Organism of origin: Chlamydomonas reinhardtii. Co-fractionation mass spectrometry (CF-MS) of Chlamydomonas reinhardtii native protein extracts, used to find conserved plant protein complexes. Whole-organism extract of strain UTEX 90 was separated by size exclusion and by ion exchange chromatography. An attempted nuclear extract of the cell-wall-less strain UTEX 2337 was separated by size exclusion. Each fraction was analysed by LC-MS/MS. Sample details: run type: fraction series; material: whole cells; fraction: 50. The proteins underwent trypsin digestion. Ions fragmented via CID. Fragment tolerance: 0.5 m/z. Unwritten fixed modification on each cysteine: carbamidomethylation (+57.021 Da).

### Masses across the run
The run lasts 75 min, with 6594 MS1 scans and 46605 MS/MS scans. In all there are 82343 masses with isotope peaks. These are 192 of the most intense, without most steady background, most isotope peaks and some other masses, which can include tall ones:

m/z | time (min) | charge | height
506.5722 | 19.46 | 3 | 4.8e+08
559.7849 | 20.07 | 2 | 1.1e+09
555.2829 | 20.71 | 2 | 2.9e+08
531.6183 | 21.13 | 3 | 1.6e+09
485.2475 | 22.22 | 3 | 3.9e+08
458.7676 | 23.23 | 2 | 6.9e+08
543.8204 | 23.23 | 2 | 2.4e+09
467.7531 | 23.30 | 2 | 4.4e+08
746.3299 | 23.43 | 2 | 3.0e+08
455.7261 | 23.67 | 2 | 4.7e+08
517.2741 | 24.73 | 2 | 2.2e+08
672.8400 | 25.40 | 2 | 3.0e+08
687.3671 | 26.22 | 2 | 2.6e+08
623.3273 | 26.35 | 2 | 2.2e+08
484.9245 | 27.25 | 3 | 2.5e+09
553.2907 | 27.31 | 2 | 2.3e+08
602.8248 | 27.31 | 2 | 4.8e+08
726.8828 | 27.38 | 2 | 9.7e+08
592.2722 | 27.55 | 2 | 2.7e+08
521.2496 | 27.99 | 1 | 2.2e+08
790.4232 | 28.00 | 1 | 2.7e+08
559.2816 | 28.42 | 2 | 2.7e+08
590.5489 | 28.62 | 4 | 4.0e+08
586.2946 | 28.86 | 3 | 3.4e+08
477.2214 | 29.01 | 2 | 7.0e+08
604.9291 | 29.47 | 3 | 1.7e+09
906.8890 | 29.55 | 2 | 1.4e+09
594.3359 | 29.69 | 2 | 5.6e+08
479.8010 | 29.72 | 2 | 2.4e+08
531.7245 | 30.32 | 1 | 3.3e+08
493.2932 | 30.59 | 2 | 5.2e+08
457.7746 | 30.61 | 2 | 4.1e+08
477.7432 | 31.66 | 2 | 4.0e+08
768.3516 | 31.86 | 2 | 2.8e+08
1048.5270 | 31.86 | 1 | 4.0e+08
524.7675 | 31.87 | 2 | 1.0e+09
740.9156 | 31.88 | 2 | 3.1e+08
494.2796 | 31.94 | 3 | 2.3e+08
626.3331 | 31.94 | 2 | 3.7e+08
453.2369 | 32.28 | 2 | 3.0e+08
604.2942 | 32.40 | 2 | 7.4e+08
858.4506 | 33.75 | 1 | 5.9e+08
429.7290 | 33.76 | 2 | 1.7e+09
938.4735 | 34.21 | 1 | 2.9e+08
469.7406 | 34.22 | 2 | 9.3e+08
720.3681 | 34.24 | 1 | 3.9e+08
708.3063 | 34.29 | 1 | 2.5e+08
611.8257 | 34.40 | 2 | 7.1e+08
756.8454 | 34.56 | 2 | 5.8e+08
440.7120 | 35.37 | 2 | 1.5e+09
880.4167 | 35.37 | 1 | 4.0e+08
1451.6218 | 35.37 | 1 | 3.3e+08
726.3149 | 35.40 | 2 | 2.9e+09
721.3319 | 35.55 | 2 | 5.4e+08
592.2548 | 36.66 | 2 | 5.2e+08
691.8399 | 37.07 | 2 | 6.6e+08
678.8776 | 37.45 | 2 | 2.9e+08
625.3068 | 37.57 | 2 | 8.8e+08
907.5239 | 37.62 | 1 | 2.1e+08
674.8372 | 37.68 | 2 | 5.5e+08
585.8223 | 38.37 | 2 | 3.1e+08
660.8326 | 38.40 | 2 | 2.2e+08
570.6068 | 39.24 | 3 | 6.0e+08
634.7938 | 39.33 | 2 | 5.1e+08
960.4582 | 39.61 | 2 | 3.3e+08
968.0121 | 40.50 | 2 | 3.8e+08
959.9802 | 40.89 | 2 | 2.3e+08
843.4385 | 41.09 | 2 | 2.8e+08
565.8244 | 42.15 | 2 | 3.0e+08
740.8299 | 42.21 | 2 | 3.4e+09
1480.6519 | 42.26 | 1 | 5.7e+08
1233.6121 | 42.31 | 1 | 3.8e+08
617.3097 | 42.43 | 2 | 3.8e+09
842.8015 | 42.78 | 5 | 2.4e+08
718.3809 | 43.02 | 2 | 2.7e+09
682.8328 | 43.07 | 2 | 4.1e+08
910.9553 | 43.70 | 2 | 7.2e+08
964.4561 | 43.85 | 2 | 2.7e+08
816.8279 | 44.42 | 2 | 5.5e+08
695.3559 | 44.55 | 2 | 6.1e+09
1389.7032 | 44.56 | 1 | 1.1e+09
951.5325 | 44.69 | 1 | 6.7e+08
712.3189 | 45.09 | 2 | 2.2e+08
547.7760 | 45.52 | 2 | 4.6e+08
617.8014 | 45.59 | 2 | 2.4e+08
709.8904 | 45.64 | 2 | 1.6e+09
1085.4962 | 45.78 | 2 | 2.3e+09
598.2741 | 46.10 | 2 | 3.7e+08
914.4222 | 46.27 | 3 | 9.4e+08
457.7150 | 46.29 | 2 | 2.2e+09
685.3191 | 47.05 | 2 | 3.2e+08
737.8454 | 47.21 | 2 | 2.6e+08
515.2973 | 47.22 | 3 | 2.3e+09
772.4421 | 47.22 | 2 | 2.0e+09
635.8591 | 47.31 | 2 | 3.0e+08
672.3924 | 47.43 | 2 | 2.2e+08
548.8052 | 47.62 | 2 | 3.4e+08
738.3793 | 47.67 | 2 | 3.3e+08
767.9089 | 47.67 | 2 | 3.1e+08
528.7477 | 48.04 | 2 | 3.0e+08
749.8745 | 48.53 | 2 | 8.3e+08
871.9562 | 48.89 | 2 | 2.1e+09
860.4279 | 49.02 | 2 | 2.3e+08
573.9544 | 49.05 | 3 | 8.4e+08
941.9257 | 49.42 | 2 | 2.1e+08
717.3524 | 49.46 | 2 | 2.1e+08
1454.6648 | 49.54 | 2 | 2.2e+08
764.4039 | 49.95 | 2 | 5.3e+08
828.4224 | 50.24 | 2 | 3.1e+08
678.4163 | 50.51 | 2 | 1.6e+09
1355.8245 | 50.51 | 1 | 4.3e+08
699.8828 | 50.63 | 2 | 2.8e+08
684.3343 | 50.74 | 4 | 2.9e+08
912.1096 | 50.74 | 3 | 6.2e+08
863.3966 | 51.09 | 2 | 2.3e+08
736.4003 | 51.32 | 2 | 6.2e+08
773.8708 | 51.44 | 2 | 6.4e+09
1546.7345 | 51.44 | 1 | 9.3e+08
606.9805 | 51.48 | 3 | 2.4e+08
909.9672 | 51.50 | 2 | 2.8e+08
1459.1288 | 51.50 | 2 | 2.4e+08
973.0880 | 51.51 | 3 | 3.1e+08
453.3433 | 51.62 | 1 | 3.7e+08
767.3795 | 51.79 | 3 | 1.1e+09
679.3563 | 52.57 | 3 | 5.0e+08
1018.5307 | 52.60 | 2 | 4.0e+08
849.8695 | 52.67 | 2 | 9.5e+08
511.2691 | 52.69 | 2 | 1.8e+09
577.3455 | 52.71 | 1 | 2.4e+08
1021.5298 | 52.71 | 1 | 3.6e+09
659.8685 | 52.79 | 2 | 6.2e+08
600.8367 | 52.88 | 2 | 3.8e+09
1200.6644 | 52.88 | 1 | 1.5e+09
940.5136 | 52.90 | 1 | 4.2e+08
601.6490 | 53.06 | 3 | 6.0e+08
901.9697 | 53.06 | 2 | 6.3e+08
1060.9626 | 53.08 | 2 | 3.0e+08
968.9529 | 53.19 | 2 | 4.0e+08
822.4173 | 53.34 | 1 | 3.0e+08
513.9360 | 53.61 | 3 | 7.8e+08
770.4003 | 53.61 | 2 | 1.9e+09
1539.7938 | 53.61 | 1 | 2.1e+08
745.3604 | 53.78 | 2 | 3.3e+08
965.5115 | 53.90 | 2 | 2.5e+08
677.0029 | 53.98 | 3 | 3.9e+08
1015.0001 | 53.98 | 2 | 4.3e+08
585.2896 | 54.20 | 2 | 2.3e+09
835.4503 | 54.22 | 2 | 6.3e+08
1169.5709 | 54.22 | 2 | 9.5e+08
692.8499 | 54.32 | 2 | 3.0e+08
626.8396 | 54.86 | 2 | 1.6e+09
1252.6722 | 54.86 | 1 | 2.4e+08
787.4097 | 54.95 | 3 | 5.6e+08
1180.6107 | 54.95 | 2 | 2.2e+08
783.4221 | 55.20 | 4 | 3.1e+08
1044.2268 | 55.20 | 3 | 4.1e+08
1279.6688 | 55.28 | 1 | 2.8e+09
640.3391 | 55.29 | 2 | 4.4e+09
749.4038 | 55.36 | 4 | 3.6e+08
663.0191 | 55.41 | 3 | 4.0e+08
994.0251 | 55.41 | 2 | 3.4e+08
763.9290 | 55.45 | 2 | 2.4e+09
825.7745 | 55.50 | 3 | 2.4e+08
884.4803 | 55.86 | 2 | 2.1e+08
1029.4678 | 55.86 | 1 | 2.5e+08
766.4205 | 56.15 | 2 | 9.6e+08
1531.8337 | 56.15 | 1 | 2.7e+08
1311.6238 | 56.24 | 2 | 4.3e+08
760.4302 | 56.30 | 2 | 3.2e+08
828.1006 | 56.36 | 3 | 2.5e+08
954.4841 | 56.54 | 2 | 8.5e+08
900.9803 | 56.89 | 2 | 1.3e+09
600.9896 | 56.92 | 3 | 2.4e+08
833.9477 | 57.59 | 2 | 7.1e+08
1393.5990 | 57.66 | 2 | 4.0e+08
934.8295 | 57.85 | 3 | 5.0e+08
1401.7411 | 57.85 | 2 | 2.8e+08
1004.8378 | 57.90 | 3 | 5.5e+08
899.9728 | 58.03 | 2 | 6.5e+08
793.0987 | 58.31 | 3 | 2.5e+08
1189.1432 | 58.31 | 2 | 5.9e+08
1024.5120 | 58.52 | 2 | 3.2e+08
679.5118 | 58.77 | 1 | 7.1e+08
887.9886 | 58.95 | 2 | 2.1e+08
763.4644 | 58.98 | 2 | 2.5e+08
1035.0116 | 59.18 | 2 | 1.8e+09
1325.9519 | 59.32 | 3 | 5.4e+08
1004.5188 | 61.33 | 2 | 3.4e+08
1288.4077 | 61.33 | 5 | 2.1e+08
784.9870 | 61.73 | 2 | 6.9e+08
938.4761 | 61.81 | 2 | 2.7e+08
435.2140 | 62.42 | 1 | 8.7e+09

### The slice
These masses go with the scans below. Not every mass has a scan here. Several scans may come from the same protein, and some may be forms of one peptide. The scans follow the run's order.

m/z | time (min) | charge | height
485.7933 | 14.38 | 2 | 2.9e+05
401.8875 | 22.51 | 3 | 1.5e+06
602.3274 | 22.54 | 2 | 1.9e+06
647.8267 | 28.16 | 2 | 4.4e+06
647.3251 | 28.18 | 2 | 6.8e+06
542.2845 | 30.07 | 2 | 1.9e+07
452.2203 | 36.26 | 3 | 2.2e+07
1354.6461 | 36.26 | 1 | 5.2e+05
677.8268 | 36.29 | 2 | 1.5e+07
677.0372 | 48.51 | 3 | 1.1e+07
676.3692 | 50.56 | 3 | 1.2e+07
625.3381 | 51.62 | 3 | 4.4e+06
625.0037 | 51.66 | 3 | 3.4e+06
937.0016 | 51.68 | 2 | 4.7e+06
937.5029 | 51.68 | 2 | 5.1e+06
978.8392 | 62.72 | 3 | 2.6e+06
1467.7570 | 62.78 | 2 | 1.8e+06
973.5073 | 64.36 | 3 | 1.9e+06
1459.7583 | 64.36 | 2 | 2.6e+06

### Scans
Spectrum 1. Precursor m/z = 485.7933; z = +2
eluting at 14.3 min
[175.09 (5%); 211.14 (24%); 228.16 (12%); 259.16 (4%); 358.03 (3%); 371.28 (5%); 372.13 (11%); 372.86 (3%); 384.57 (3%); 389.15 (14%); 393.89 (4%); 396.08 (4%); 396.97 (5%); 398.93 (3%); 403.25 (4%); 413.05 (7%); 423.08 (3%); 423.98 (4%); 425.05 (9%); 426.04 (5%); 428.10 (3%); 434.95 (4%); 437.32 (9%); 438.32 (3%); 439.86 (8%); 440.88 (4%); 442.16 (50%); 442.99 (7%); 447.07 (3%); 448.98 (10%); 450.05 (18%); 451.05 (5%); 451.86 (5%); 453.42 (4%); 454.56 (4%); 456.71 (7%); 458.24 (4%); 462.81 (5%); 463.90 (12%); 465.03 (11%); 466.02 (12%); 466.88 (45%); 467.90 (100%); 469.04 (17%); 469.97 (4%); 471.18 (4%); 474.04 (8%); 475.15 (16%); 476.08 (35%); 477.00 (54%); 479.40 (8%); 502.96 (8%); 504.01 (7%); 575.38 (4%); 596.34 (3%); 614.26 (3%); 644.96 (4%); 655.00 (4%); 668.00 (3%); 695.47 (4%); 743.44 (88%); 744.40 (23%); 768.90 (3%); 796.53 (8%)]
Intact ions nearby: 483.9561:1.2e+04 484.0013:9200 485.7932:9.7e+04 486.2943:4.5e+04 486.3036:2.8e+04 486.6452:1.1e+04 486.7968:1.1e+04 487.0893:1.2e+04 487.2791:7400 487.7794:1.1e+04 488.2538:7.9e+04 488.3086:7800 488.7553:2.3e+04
Peak assignments: 175.09 -> y1; 476.08 -> y4; 575.38 -> y5; 743.44 -> y7; 372.13 -> y7^2; 228.16 -> b2; 596.34 -> b6; 695.47 -> b7; 796.53 -> b8; 259.16 -> y2-17; 458.24 -> y4-18; 211.14 -> b2-17; 477.00 -> parent-18^2; 744.40 -> y7 M+1
What it could be:
#1 ARPAVTVTR	0.99
From: Chloroplast ribonuclease (RNB2, A3RLY2)

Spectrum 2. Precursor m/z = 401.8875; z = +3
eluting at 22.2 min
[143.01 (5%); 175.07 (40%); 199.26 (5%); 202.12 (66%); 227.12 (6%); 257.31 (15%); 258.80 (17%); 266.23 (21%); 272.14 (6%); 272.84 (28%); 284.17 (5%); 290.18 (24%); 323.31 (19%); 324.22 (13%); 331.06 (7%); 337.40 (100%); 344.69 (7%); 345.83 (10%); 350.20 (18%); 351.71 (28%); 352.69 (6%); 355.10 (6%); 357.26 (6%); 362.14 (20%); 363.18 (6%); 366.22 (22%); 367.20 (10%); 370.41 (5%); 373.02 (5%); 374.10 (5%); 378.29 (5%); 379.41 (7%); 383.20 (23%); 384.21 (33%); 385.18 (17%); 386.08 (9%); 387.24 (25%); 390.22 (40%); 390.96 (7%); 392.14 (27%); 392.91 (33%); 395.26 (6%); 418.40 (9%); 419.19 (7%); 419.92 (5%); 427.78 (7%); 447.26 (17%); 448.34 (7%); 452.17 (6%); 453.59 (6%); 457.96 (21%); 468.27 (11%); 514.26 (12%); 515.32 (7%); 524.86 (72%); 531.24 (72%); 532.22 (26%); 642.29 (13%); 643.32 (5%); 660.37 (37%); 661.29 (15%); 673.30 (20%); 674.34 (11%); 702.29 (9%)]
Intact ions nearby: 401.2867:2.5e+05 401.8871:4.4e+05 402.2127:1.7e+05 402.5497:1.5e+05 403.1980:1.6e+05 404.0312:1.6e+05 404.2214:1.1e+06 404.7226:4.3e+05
Peak assignments: 175.07 -> y1; 290.18 -> y2; 202.12 -> y3^2; 531.24 -> y4; 266.23 -> y4^2; 660.37 -> y5; 379.41 -> y6^2; 427.78 -> y7^2; 350.20 -> b3; 447.26 -> b4; 272.84 -> b5^2; 673.30 -> b6; 337.40 -> b6^2; 457.96 -> b8^2; 272.14 -> y2-18; 514.26 -> y4-17; 642.29 -> y5-18; 532.22 -> y4 M+1; 661.29 -> y5 M+1; 674.34 -> b6 M+1
What it could be:
#1 IHVPPEQLDR	0.99
From: Chloroplast ribonuclease (RNB2, A3RLY2)

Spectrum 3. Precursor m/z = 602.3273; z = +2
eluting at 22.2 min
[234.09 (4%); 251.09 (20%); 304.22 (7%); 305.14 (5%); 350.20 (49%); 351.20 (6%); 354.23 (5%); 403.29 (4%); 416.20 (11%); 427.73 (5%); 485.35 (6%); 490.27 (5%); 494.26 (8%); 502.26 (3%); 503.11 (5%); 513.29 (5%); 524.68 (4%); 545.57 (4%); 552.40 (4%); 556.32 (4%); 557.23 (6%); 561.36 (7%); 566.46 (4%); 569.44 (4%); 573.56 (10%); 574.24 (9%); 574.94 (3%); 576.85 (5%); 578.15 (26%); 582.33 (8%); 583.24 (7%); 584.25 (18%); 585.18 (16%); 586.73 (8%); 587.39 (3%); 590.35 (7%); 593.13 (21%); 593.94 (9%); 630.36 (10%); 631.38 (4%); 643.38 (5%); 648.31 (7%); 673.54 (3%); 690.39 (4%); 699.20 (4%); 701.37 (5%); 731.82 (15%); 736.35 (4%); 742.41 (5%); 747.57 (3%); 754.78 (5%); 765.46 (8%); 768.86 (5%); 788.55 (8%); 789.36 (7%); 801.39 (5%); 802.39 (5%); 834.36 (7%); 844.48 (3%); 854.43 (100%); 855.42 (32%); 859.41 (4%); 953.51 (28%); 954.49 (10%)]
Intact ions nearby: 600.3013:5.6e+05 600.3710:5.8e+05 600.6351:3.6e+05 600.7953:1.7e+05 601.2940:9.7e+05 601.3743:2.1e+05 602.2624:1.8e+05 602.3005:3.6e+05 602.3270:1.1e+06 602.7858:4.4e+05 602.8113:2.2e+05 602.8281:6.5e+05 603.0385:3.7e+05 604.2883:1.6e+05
Peak assignments: 403.29 -> y3; 854.43 -> y7; 953.51 -> y8; 251.09 -> b2; 350.20 -> b3; 801.39 -> b7; 513.29 -> y4-18; 643.38 -> y5-17; 593.13 -> parent-18^2; 351.20 -> b3 M+1; 855.42 -> y7 M+1; 954.49 -> y8 M+1
What it could be:
#1 IHVPPEQLDR	0.98
From: Chloroplast ribonuclease (RNB2, A3RLY2)

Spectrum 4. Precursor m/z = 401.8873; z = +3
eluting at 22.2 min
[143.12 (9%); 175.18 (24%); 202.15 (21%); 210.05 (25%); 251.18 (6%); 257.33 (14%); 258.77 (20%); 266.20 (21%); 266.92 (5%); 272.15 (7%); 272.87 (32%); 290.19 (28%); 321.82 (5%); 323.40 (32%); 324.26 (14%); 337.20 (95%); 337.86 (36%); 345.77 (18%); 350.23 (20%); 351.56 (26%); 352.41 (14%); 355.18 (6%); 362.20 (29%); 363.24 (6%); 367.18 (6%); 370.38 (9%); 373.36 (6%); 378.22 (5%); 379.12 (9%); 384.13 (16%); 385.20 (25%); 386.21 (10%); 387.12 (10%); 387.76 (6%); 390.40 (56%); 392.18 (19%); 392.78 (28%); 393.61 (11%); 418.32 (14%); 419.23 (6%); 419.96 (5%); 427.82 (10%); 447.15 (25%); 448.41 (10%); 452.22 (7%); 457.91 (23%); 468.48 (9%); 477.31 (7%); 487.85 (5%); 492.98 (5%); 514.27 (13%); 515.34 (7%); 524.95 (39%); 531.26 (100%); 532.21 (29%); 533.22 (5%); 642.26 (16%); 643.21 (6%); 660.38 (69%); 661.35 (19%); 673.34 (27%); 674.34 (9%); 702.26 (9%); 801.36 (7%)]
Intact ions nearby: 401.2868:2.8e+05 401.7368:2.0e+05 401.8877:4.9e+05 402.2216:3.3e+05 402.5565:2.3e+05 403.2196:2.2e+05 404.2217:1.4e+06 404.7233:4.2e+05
Same neutral mass as scan 3, in a different charge state and at about the same time. Shared peaks include scan 3's b2, b3 and b7.
Peak assignments: 175.18 -> y1; 290.19 -> y2; 202.15 -> y3^2; 531.26 -> y4; 266.20 -> y4^2; 660.38 -> y5; 379.12 -> y6^2; 427.82 -> y7^2; 477.31 -> y8^2; 251.18 -> b2; 350.23 -> b3; 272.87 -> b5^2; 673.34 -> b6; 337.20 -> b6^2; 801.36 -> b7; 457.91 -> b8^2; 272.15 -> y2-18; 385.20 -> y3-18; 514.27 -> y4-17; 321.82 -> y5-18^2; 392.18 -> b7-18^2; 532.21 -> y4 M+1; 661.35 -> y5 M+1; 674.34 -> b6 M+1
What it could be:
#1 IHVPPEQLDR	0.99
From: Chloroplast ribonuclease (RNB2, A3RLY2)

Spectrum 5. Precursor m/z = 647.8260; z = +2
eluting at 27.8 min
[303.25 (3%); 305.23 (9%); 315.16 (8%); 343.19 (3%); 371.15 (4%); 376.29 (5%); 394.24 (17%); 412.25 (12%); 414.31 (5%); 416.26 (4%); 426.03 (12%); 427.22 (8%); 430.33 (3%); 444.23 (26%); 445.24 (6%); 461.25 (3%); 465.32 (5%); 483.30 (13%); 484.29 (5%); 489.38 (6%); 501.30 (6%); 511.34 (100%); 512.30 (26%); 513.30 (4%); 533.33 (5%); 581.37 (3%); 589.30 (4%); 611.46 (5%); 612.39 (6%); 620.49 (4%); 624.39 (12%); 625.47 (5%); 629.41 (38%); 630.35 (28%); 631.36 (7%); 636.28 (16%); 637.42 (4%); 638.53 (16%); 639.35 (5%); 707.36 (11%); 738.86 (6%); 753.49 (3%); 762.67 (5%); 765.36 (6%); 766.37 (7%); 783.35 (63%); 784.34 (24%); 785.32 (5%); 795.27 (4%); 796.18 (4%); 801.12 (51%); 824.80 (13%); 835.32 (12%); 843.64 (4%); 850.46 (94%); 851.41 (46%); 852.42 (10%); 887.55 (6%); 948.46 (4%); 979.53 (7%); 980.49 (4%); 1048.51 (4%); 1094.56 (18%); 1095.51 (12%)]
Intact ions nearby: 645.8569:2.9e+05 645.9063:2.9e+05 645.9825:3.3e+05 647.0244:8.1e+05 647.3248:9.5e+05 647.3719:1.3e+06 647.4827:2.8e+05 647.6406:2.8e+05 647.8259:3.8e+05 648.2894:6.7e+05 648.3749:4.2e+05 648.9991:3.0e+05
Peak assignments: 414.31 -> y4; 511.34 -> y5; 624.39 -> y6; 753.49 -> y7; 850.46 -> y8; 979.53 -> y9; 1094.56 -> y10; 315.16 -> b3; 444.23 -> b4; 783.35 -> b7; 1048.51 -> b10; 765.36 -> b7-18; 766.37 -> b7-17; 416.26 -> a4; 426.03 -> y8^2 or b4-18; 638.53 -> parent-18^2; 445.24 -> b4 M+1; 512.30 -> y5 M+1; 625.47 -> y6 M+1; 784.34 -> b7 M+1; 851.41 -> y8 M+1; 980.49 -> y9 M+1; 1095.51 -> y10 M+1
What it could be:
#1 AQDEPELPPAAR selected as M+1	0.99
From: Chloroplast ribonuclease (RNB2, A3RLY2)

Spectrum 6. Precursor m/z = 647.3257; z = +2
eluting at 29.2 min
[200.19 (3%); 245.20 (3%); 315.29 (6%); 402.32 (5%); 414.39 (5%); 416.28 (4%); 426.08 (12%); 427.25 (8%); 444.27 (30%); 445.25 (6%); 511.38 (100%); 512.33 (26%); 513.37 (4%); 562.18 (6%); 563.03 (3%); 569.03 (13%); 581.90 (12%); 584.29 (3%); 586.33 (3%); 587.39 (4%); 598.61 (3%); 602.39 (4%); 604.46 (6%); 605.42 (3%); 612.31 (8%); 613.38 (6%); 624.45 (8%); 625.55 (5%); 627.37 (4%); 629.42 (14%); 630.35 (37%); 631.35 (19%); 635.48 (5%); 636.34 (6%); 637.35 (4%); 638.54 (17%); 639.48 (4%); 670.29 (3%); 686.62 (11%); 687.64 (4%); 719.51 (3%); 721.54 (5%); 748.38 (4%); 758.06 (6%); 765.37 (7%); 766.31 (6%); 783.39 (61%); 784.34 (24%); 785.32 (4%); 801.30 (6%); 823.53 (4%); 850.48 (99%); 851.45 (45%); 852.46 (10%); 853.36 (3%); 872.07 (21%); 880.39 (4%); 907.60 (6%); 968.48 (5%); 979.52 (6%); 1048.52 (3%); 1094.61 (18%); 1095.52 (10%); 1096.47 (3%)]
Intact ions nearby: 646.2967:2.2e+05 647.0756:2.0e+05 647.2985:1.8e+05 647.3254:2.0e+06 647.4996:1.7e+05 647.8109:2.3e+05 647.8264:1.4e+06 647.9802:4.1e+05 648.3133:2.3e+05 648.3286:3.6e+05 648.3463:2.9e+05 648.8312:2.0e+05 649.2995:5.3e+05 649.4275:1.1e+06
Peak assignments: 414.39 -> y4; 511.38 -> y5; 624.45 -> y6; 850.48 -> y8; 979.52 -> y9; 1094.61 -> y10; 200.19 -> b2; 315.29 -> b3; 444.27 -> b4; 670.29 -> b6; 783.39 -> b7; 880.39 -> b8; 1048.52 -> b10; 765.37 -> b7-18; 416.28 -> a4; 426.08 -> y8^2 or b4-18; 638.54 -> parent-18^2; 445.25 -> b4 M+1; 512.33 -> y5 M+1; 784.34 -> b7 M+1; 851.45 -> y8 M+1; 1095.52 -> y10 M+1
What it could be:
#1 AQDEPELPPAAR	0.99
From: Chloroplast ribonuclease (RNB2, A3RLY2)

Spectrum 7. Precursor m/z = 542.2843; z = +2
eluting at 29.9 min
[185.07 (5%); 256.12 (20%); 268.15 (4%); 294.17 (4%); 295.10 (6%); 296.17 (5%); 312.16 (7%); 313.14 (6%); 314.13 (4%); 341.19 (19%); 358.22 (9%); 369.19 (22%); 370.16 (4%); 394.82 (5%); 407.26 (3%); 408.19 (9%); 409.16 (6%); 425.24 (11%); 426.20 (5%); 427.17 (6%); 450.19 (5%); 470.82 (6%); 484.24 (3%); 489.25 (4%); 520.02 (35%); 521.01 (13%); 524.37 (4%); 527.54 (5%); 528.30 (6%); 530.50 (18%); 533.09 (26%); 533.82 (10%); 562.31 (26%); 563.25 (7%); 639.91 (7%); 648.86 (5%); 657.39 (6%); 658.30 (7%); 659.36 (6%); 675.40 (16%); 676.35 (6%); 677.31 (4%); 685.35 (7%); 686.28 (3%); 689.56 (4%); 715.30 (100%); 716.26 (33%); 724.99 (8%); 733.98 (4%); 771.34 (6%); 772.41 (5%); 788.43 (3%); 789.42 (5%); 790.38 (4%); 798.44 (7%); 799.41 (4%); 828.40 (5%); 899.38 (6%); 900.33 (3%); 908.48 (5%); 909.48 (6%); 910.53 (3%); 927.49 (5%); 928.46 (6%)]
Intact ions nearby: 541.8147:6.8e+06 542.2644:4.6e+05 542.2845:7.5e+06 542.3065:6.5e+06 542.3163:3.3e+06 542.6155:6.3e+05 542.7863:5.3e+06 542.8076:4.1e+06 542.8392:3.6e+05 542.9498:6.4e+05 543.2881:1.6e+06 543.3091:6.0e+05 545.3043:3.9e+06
Peak assignments: 489.25 -> y4; 715.30 -> y6; 358.22 -> y6^2; 828.40 -> y7; 899.38 -> y8; 185.07 -> b2; 256.12 -> b3; 369.19 -> b4; 909.48 -> b9; 341.19 -> a4; 533.09 -> parent-18^2; 370.16 -> b4 M+1; 716.26 -> y6 M+1; 900.33 -> y8 M+1; 910.53 -> b9 M+1
What it could be:
#1 LAALPEGPCR	0.70
From: Chloroplast ribonuclease (RNB2, A3RLY2), if the peptide is right

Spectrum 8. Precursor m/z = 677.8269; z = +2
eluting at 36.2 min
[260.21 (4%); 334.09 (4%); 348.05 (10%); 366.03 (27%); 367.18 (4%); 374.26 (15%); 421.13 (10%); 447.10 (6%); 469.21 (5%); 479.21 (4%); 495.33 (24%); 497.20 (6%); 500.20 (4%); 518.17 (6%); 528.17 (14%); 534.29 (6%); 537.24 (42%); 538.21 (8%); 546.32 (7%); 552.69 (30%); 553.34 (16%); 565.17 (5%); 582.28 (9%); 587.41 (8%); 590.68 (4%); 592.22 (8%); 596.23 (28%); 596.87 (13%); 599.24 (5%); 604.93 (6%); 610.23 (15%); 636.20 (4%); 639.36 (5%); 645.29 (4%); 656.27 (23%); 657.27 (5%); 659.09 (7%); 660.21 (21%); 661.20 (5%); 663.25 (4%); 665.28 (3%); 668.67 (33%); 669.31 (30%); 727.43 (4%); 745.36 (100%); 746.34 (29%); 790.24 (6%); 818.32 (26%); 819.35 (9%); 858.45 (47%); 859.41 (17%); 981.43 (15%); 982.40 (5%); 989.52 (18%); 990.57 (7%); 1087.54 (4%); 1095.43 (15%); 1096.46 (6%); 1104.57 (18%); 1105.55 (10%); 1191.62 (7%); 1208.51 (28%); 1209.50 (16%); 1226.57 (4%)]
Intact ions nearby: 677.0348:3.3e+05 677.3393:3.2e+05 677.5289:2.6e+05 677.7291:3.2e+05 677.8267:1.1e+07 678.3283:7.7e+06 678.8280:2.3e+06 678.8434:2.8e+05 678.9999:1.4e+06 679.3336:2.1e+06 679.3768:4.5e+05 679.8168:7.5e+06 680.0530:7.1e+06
Peak assignments: 260.21 -> y2; 374.26 -> y3; 537.24 -> y4; 745.36 -> y6; 858.45 -> y7; 989.52 -> y8; 495.33 -> y8^2; 1104.57 -> y9; 552.69 -> y9^2; 366.03 -> b3; 497.20 -> b4; 610.23 -> b5; 818.32 -> b7; 981.43 -> b8; 1095.43 -> b9; 1208.51 -> b10; 727.43 -> y6-18; 1087.54 -> y9-17; 348.05 -> b3-18; 479.21 -> b4-18; 592.22 -> b5-18; 663.25 -> b6-18; 469.21 -> a4; 582.28 -> a5; 668.67 -> parent-18^2; 367.18 -> b3 M+1; 538.21 -> y4 M+1; 746.34 -> y6 M+1; 819.35 -> b7 M+1; 859.41 -> y7 M+1; 982.40 -> b8 M+1; 990.57 -> y8 M+1; 1096.46 -> b9 M+1; 1105.55 -> y9 M+1; 1209.50 -> b10 M+1
What it could be:
#1 YSDMLAHYNLK	0.99
From: Chloroplast ribonuclease (RNB2, A3RLY2)

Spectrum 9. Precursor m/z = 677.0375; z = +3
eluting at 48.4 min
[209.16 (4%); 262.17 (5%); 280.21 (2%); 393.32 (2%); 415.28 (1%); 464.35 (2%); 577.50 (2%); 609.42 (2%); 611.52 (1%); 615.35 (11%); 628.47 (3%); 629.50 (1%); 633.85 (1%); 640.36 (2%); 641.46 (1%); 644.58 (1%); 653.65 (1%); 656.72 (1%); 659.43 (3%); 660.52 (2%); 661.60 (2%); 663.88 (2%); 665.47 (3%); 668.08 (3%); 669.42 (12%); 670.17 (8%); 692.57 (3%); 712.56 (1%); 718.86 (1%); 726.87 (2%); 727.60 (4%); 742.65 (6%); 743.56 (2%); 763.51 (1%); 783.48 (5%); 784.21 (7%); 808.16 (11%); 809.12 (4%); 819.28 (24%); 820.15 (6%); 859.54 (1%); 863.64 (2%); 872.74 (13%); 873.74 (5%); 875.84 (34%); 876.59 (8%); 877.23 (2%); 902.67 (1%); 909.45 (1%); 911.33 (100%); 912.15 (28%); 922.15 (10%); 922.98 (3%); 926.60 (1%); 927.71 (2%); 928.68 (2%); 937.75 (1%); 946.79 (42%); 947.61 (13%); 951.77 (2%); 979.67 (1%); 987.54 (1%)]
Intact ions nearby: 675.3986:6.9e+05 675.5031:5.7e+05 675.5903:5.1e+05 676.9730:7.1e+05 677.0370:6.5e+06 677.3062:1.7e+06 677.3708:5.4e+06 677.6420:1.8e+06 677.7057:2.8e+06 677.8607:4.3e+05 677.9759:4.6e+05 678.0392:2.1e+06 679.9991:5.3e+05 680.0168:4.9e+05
Peak assignments: 628.47 -> y5; 669.42 -> y11^2; 783.48 -> y13^2; 819.28 -> y14^2; 875.84 -> y15^2; 911.33 -> y16^2; 946.79 -> y17^2; 209.16 -> b2; 393.32 -> b4; 464.35 -> b5; 262.17 -> b3-18; 629.50 -> y5 M+1
What it could be:
#1 HAALALDAYVQFTSPIRR	0.99
From: Chloroplast ribonuclease (RNB2, A3RLY2)

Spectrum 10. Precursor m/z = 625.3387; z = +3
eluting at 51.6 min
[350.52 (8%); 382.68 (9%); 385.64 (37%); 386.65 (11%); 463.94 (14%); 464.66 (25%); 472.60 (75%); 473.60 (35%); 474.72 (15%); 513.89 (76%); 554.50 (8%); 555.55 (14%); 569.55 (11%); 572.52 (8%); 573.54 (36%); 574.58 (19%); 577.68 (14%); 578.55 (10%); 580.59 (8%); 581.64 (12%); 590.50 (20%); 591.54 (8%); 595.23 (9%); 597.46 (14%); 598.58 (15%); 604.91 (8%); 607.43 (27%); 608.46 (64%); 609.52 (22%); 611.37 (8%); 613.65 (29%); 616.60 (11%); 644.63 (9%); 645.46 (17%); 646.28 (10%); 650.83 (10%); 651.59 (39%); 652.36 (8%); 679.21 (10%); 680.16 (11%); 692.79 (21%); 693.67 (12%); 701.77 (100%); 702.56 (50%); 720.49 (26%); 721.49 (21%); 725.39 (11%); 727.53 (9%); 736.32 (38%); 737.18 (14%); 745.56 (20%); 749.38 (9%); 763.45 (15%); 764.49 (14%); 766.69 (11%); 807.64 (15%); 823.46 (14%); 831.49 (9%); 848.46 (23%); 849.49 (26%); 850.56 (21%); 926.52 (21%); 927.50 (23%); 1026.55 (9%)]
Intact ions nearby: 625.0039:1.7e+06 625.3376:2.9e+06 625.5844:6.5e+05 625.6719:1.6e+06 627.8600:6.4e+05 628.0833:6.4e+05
Peak assignments: 385.64 -> y3; 472.60 -> y4; 573.54 -> y5; 720.49 -> y6; 382.68 -> b8^2; 463.94 -> b9^2; 701.77 -> b13^2; 736.32 -> b14-18^2; 577.68 -> b11^2 or b6; 692.79 -> b7 or b13-18^2; 386.65 -> y3 M+1
What it could be:
#1 HAALALDAYVQFTSPIR selected as M+1	0.99
From: Chloroplast ribonuclease (RNB2, A3RLY2)

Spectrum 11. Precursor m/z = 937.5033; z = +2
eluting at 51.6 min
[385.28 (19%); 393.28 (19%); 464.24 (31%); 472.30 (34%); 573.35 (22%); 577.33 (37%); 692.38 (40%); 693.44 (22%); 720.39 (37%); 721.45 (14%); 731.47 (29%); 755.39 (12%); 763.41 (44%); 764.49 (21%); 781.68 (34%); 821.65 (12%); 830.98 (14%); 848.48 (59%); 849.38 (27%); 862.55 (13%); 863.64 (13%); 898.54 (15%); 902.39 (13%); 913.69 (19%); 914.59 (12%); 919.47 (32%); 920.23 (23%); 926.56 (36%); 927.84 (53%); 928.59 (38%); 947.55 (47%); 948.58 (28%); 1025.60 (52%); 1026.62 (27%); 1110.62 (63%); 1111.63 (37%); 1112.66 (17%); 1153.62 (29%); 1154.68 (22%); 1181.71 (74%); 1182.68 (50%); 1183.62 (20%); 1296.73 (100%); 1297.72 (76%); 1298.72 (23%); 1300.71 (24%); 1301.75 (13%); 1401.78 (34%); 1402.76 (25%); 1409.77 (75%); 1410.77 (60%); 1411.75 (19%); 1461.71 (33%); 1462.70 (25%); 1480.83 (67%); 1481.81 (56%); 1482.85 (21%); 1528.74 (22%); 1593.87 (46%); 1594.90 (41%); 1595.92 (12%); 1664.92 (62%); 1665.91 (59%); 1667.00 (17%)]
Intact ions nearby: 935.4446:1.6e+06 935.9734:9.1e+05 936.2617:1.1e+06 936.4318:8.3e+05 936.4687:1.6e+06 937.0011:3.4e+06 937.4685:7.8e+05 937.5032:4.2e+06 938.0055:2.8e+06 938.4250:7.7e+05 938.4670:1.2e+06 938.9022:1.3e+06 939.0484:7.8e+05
Peak assignments: 385.28 -> y3; 472.30 -> y4; 573.35 -> y5; 720.39 -> y6; 848.48 -> y7; 947.55 -> y8; 1110.62 -> y9; 1181.71 -> y10; 1296.73 -> y11; 1409.77 -> y12; 1480.83 -> y13; 1593.87 -> y14; 1664.92 -> y15; 393.28 -> b4; 464.24 -> b5; 577.33 -> b6; 692.38 -> b7; 763.41 -> b8; 926.56 -> b9; 1025.60 -> b10; 1153.62 -> b11; 1300.71 -> b12; 1401.78 -> b13; 898.54 -> a9; 927.84 -> parent-18^2; 693.44 -> b7 M+1; 721.45 -> y6 M+1; 764.49 -> b8 M+1; 849.38 -> y7 M+1; 948.58 -> y8 M+1; 1026.62 -> b10 M+1; 1111.63 -> y9 M+1; 1154.68 -> b11 M+1; 1182.68 -> y10 M+1; 1297.72 -> y11 M+1; 1301.75 -> b12 M+1; 1402.76 -> b13 M+1; 1410.77 -> y12 M+1; 1481.81 -> y13 M+1; 1594.90 -> y14 M+1; 1665.91 -> y15 M+1
What it could be:
#1 HAALALDAYVQFTSPIR selected as M+1	0.99
From: Chloroplast ribonuclease (RNB2, A3RLY2)

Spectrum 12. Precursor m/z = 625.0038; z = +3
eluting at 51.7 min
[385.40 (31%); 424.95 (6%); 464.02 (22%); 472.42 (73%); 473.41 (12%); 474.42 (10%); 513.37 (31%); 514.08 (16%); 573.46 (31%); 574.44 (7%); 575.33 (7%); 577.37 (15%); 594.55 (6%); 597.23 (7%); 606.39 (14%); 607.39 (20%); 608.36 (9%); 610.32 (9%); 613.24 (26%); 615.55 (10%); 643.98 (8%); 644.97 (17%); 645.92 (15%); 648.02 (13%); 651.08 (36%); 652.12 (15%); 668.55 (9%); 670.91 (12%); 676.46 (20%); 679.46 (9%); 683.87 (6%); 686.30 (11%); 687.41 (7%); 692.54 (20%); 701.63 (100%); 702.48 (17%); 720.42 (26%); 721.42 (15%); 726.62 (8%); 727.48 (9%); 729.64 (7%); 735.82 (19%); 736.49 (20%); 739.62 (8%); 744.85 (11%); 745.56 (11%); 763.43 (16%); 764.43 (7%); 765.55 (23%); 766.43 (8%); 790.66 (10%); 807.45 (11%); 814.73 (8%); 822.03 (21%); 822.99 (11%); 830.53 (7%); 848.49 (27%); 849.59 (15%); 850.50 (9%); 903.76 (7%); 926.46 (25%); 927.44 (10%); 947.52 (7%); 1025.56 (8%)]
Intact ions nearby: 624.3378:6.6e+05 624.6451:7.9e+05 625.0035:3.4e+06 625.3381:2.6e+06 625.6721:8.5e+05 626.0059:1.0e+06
Peak assignments: 385.40 -> y3; 472.42 -> y4; 573.46 -> y5; 720.42 -> y6; 848.49 -> y7; 424.95 -> y7^2; 947.52 -> y8; 763.43 -> b8; 926.46 -> b9; 464.02 -> b9^2; 1025.56 -> b10; 513.37 -> b10^2; 651.08 -> b12^2; 701.63 -> b13^2; 744.85 -> b14^2; 830.53 -> y7-18; 577.37 -> b6 or b11^2; 692.54 -> b7 or b13-18^2; 473.41 -> y4 M+1; 574.44 -> y5 M+1; 721.42 -> y6 M+1; 764.43 -> b8 M+1; 849.59 -> y7 M+1; 927.44 -> b9 M+1
What it could be:
#1 HAALALDAYVQFTSPIR	0.99
From: Chloroplast ribonuclease (RNB2, A3RLY2)

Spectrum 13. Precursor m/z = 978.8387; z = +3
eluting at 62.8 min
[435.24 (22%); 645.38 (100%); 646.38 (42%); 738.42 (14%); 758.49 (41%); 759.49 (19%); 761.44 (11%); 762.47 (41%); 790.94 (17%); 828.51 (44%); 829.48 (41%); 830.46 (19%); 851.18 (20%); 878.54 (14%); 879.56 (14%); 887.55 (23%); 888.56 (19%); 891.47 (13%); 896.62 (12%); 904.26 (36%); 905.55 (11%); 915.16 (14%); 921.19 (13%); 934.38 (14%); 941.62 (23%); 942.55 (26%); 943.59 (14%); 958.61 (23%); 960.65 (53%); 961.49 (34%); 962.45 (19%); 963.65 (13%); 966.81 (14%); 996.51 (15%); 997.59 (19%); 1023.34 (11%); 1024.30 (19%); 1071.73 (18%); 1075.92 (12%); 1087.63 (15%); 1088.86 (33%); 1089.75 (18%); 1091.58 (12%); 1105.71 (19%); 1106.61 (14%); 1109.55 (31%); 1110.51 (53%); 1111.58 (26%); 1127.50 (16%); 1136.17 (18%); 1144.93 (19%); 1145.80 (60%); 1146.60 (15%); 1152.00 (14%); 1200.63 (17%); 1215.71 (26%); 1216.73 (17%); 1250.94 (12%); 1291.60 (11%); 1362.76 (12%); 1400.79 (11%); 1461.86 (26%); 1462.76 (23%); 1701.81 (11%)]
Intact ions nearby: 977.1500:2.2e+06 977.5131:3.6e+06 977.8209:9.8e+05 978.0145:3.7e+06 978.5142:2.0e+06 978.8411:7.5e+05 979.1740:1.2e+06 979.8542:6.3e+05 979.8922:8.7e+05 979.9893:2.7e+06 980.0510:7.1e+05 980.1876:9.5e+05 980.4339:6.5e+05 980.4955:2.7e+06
Peak assignments: 435.24 -> y3; 645.38 -> y5; 758.49 -> y6; 887.55 -> y7; 958.61 -> y8; 1087.63 -> y9; 1215.71 -> y11; 1152.00 -> y22^2; 891.47 -> b8; 1105.71 -> b10; 1291.60 -> b12; 1362.76 -> b13; 1461.86 -> b14; 1024.30 -> b21^2; 1088.86 -> b22^2; 851.18 -> b17-18^2; 879.56 -> b18-18^2; 1136.17 -> b23-18^2; 915.16 -> y18^2 or b19-18^2; 646.38 -> y5 M+1; 759.49 -> y6 M+1; 1106.61 -> b10 M+1; 1216.73 -> y11 M+1; 1462.76 -> b14 M+1
What it could be:
#1 SLVAEMM(+15.99)ILTGEAVGTVGAEAELPLPYR selected as M+1	0.65
#2 SLVAEM(+15.99)MILTGEAVGTVGAEAELPLPYR selected as M+1	0.25
The site of the modification is ambiguous.
From: Chloroplast ribonuclease (RNB2, A3RLY2)

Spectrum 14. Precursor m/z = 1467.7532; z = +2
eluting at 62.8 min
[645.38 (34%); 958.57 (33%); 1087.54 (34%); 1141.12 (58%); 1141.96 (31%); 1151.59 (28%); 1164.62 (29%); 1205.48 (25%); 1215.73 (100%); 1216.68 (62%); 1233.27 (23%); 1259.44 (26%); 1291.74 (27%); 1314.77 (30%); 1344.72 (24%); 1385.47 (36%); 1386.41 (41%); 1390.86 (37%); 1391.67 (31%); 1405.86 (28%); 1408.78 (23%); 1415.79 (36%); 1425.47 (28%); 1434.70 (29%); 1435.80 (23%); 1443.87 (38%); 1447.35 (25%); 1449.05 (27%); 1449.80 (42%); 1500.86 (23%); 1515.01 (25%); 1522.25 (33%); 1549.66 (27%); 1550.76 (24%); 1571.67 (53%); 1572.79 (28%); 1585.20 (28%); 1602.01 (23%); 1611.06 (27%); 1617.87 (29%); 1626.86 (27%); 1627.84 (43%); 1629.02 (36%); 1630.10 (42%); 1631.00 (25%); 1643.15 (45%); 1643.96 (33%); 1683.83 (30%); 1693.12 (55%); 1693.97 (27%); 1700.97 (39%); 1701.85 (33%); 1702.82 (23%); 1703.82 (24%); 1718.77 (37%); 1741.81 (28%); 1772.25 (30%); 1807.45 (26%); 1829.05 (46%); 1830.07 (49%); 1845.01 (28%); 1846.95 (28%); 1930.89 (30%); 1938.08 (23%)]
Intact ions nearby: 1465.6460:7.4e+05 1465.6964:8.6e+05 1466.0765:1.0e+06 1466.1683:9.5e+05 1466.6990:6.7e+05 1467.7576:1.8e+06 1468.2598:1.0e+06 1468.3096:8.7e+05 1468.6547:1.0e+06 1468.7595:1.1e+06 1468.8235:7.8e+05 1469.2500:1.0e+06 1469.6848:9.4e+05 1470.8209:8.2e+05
Peak assignments: 645.38 -> y5; 958.57 -> y8; 1087.54 -> y9; 1215.73 -> y11; 1314.77 -> y12; 1415.79 -> y13; 1571.67 -> y15; 1643.15 -> y16; 1829.05 -> y18; 1291.74 -> b12; 1718.77 -> b17; 1846.95 -> b19; 1344.72 -> b13-18; 1500.86 -> b15-18; 1700.97 -> b17-18; 1216.68 -> y11 M+1; 1572.79 -> y15 M+1; 1643.96 -> y16 M+1; 1701.85 -> b17-18 M+1; 1830.07 -> y18 M+1
What it could be:
#1 SLVAEMM(+15.99)ILTGEAVGTVGAEAELPLPYR selected as M+1	0.45
#2 SLVAEM(+15.99)MILTGEAVGTVGAEAELPLPYR selected as M+1	0.40
The site of the modification is ambiguous.
From: Chloroplast ribonuclease (RNB2, A3RLY2)

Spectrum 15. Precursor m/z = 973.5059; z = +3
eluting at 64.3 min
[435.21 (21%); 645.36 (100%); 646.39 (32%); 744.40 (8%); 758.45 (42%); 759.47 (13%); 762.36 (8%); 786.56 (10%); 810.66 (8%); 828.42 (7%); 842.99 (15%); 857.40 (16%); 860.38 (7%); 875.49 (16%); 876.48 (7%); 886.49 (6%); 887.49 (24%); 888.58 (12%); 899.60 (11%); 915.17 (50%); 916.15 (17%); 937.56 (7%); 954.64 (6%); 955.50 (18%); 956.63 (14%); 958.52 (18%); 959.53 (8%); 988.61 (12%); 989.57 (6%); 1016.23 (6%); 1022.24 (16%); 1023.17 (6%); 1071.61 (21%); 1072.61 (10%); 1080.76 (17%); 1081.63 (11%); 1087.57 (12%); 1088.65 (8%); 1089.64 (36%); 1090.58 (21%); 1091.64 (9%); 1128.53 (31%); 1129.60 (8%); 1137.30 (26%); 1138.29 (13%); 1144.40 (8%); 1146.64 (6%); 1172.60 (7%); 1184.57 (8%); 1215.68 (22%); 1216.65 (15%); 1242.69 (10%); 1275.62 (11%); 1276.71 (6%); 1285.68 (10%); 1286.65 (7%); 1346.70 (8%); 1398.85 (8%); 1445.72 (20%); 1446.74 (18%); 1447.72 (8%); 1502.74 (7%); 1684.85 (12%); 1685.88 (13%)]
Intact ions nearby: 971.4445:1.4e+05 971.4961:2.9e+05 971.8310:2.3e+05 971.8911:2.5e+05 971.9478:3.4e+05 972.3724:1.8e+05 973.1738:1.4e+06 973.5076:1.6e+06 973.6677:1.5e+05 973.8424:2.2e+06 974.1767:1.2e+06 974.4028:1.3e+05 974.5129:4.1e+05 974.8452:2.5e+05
Peak assignments: 435.21 -> y3; 645.36 -> y5; 758.45 -> y6; 887.49 -> y7; 958.52 -> y8; 1087.57 -> y9; 1215.68 -> y11; 786.56 -> y15^2; 886.49 -> y17^2; 915.17 -> y18^2; 1022.24 -> y20^2; 1144.40 -> y22^2; 762.36 -> b7; 875.49 -> b8; 988.61 -> b9; 1089.64 -> b10; 1146.64 -> b11; 1275.62 -> b12; 1346.70 -> b13; 1445.72 -> b14; 1502.74 -> b15; 1016.23 -> b21^2; 1080.76 -> b22^2; 1137.30 -> b23^2; 1398.85 -> y13-17; 744.40 -> b7-18; 857.40 -> b8-18; 1684.85 -> b17-18; 842.99 -> b17-18^2; 1071.61 -> b22-18^2 or b10-18; 1128.53 -> b11-18 or b23-18^2; 646.39 -> y5 M+1; 759.47 -> y6 M+1; 876.48 -> b8 M+1; 888.58 -> y7 M+1; 959.53 -> y8 M+1; 989.57 -> b9 M+1; 1088.65 -> y9 M+1; 1090.58 -> b10 M+1; 1216.65 -> y11 M+1; 1276.71 -> b12 M+1; 1446.74 -> b14 M+1; 1685.88 -> b17-18 M+1
What it could be:
#1 SLVAEMMILTGEAVGTVGAEAELPLPYR selected as M+1	0.99
From: Chloroplast ribonuclease (RNB2, A3RLY2)

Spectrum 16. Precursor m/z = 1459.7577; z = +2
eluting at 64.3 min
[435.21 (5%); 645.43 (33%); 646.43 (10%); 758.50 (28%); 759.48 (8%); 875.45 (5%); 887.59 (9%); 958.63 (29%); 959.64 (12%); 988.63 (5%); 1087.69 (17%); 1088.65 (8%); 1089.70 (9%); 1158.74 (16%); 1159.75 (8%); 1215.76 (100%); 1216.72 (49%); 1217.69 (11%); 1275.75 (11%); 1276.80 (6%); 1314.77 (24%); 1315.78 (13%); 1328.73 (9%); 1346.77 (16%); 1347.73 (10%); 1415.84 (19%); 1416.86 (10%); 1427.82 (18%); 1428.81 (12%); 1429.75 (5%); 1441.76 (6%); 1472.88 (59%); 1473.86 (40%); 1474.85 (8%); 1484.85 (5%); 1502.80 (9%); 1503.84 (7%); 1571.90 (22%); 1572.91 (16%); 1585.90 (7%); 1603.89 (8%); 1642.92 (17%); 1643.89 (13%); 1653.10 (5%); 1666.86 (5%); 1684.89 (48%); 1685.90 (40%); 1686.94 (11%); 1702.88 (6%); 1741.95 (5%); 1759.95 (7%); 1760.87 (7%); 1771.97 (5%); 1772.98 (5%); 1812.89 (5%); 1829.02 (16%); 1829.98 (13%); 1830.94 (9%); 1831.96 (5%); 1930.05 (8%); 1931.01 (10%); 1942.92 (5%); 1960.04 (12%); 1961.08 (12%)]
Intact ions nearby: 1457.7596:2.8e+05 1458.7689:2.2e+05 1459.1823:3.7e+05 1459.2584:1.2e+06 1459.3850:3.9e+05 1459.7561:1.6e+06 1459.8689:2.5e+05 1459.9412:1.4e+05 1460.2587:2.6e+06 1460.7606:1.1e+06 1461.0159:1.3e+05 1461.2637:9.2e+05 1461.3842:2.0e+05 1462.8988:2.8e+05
Peak assignments: 435.21 -> y3; 645.43 -> y5; 758.50 -> y6; 887.59 -> y7; 958.63 -> y8; 1087.69 -> y9; 1158.74 -> y10; 1215.76 -> y11; 1314.77 -> y12; 1415.84 -> y13; 1472.88 -> y14; 1571.90 -> y15; 1642.92 -> y16; 1771.97 -> y17; 1829.02 -> y18; 1930.05 -> y19; 875.45 -> b8; 988.63 -> b9; 1089.70 -> b10; 1275.75 -> b12; 1346.77 -> b13; 1502.80 -> b15; 1603.89 -> b16; 1702.88 -> b17; 1759.95 -> b18; 1960.04 -> b20; 1328.73 -> b13-18; 1427.82 -> b14-18; 1484.85 -> b15-18; 1585.90 -> b16-18; 1684.89 -> b17-18; 1741.95 -> b18-18; 1812.89 -> b19-18; 646.43 -> y5 M+1; 759.48 -> y6 M+1; 959.64 -> y8 M+1; 1088.65 -> y9 M+1; 1159.75 -> y10 M+1; 1216.72 -> y11 M+1; 1276.80 -> b12 M+1; 1315.78 -> y12 M+1; 1347.73 -> b13 M+1; 1416.86 -> y13 M+1; 1428.81 -> b14-18 M+1; 1473.86 -> y14 M+1; 1503.84 -> b15 M+1; 1572.91 -> y15 M+1; 1643.89 -> y16 M+1; 1685.90 -> b17-18 M+1; 1760.87 -> b18 M+1; 1772.98 -> y17 M+1; 1829.98 -> y18 M+1; 1931.01 -> y19 M+1; 1961.08 -> b20 M+1
What it could be:
#1 SLVAEMMILTGEAVGTVGAEAELPLPYR selected as M+1	0.99
From: Chloroplast ribonuclease (RNB2, A3RLY2)

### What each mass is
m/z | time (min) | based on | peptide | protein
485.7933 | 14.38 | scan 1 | ARPAVTVTR | RNB2
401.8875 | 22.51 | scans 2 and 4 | IHVPPEQLDR | RNB2
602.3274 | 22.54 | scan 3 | IHVPPEQLDR | RNB2
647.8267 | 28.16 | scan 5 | AQDEPELPPAAR selected as M+1 | RNB2
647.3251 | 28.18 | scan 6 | AQDEPELPPAAR | RNB2
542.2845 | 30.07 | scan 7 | LAALPEGPCR (uncertain) | RNB2, if the peptide is right
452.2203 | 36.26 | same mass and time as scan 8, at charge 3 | YSDMLAHYNLK | RNB2
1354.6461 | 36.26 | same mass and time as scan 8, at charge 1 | YSDMLAHYNLK | RNB2
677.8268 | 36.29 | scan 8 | YSDMLAHYNLK | RNB2
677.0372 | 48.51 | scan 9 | HAALALDAYVQFTSPIRR | RNB2
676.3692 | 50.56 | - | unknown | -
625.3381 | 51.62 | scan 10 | HAALALDAYVQFTSPIR selected as M+1 | RNB2
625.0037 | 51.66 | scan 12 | HAALALDAYVQFTSPIR | RNB2
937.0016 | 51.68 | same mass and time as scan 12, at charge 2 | HAALALDAYVQFTSPIR | RNB2
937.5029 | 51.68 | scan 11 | HAALALDAYVQFTSPIR selected as M+1 | RNB2
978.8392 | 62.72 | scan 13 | SLVAEMM(+15.99)ILTGEAVGTVGAEAELPLPYR selected as M+1 (site uncertain) | RNB2
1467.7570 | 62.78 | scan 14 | SLVAEMM(+15.99)ILTGEAVGTVGAEAELPLPYR selected as M+1 (site uncertain) | RNB2
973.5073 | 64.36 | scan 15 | SLVAEMMILTGEAVGTVGAEAELPLPYR selected as M+1 | RNB2
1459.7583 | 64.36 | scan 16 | SLVAEMMILTGEAVGTVGAEAELPLPYR selected as M+1 | RNB2

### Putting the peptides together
- Scans 1, 2, 3, 4, 5, 6, 8, 9, 10, 11, 12, 13, 14, 15 and 16: 7 peptides of Chloroplast ribonuclease (RNB2, A3RLY2). These scans cover residues 800-818, 828-867 and 897-925 of its 1083 residues. Scan 7 may belong here too.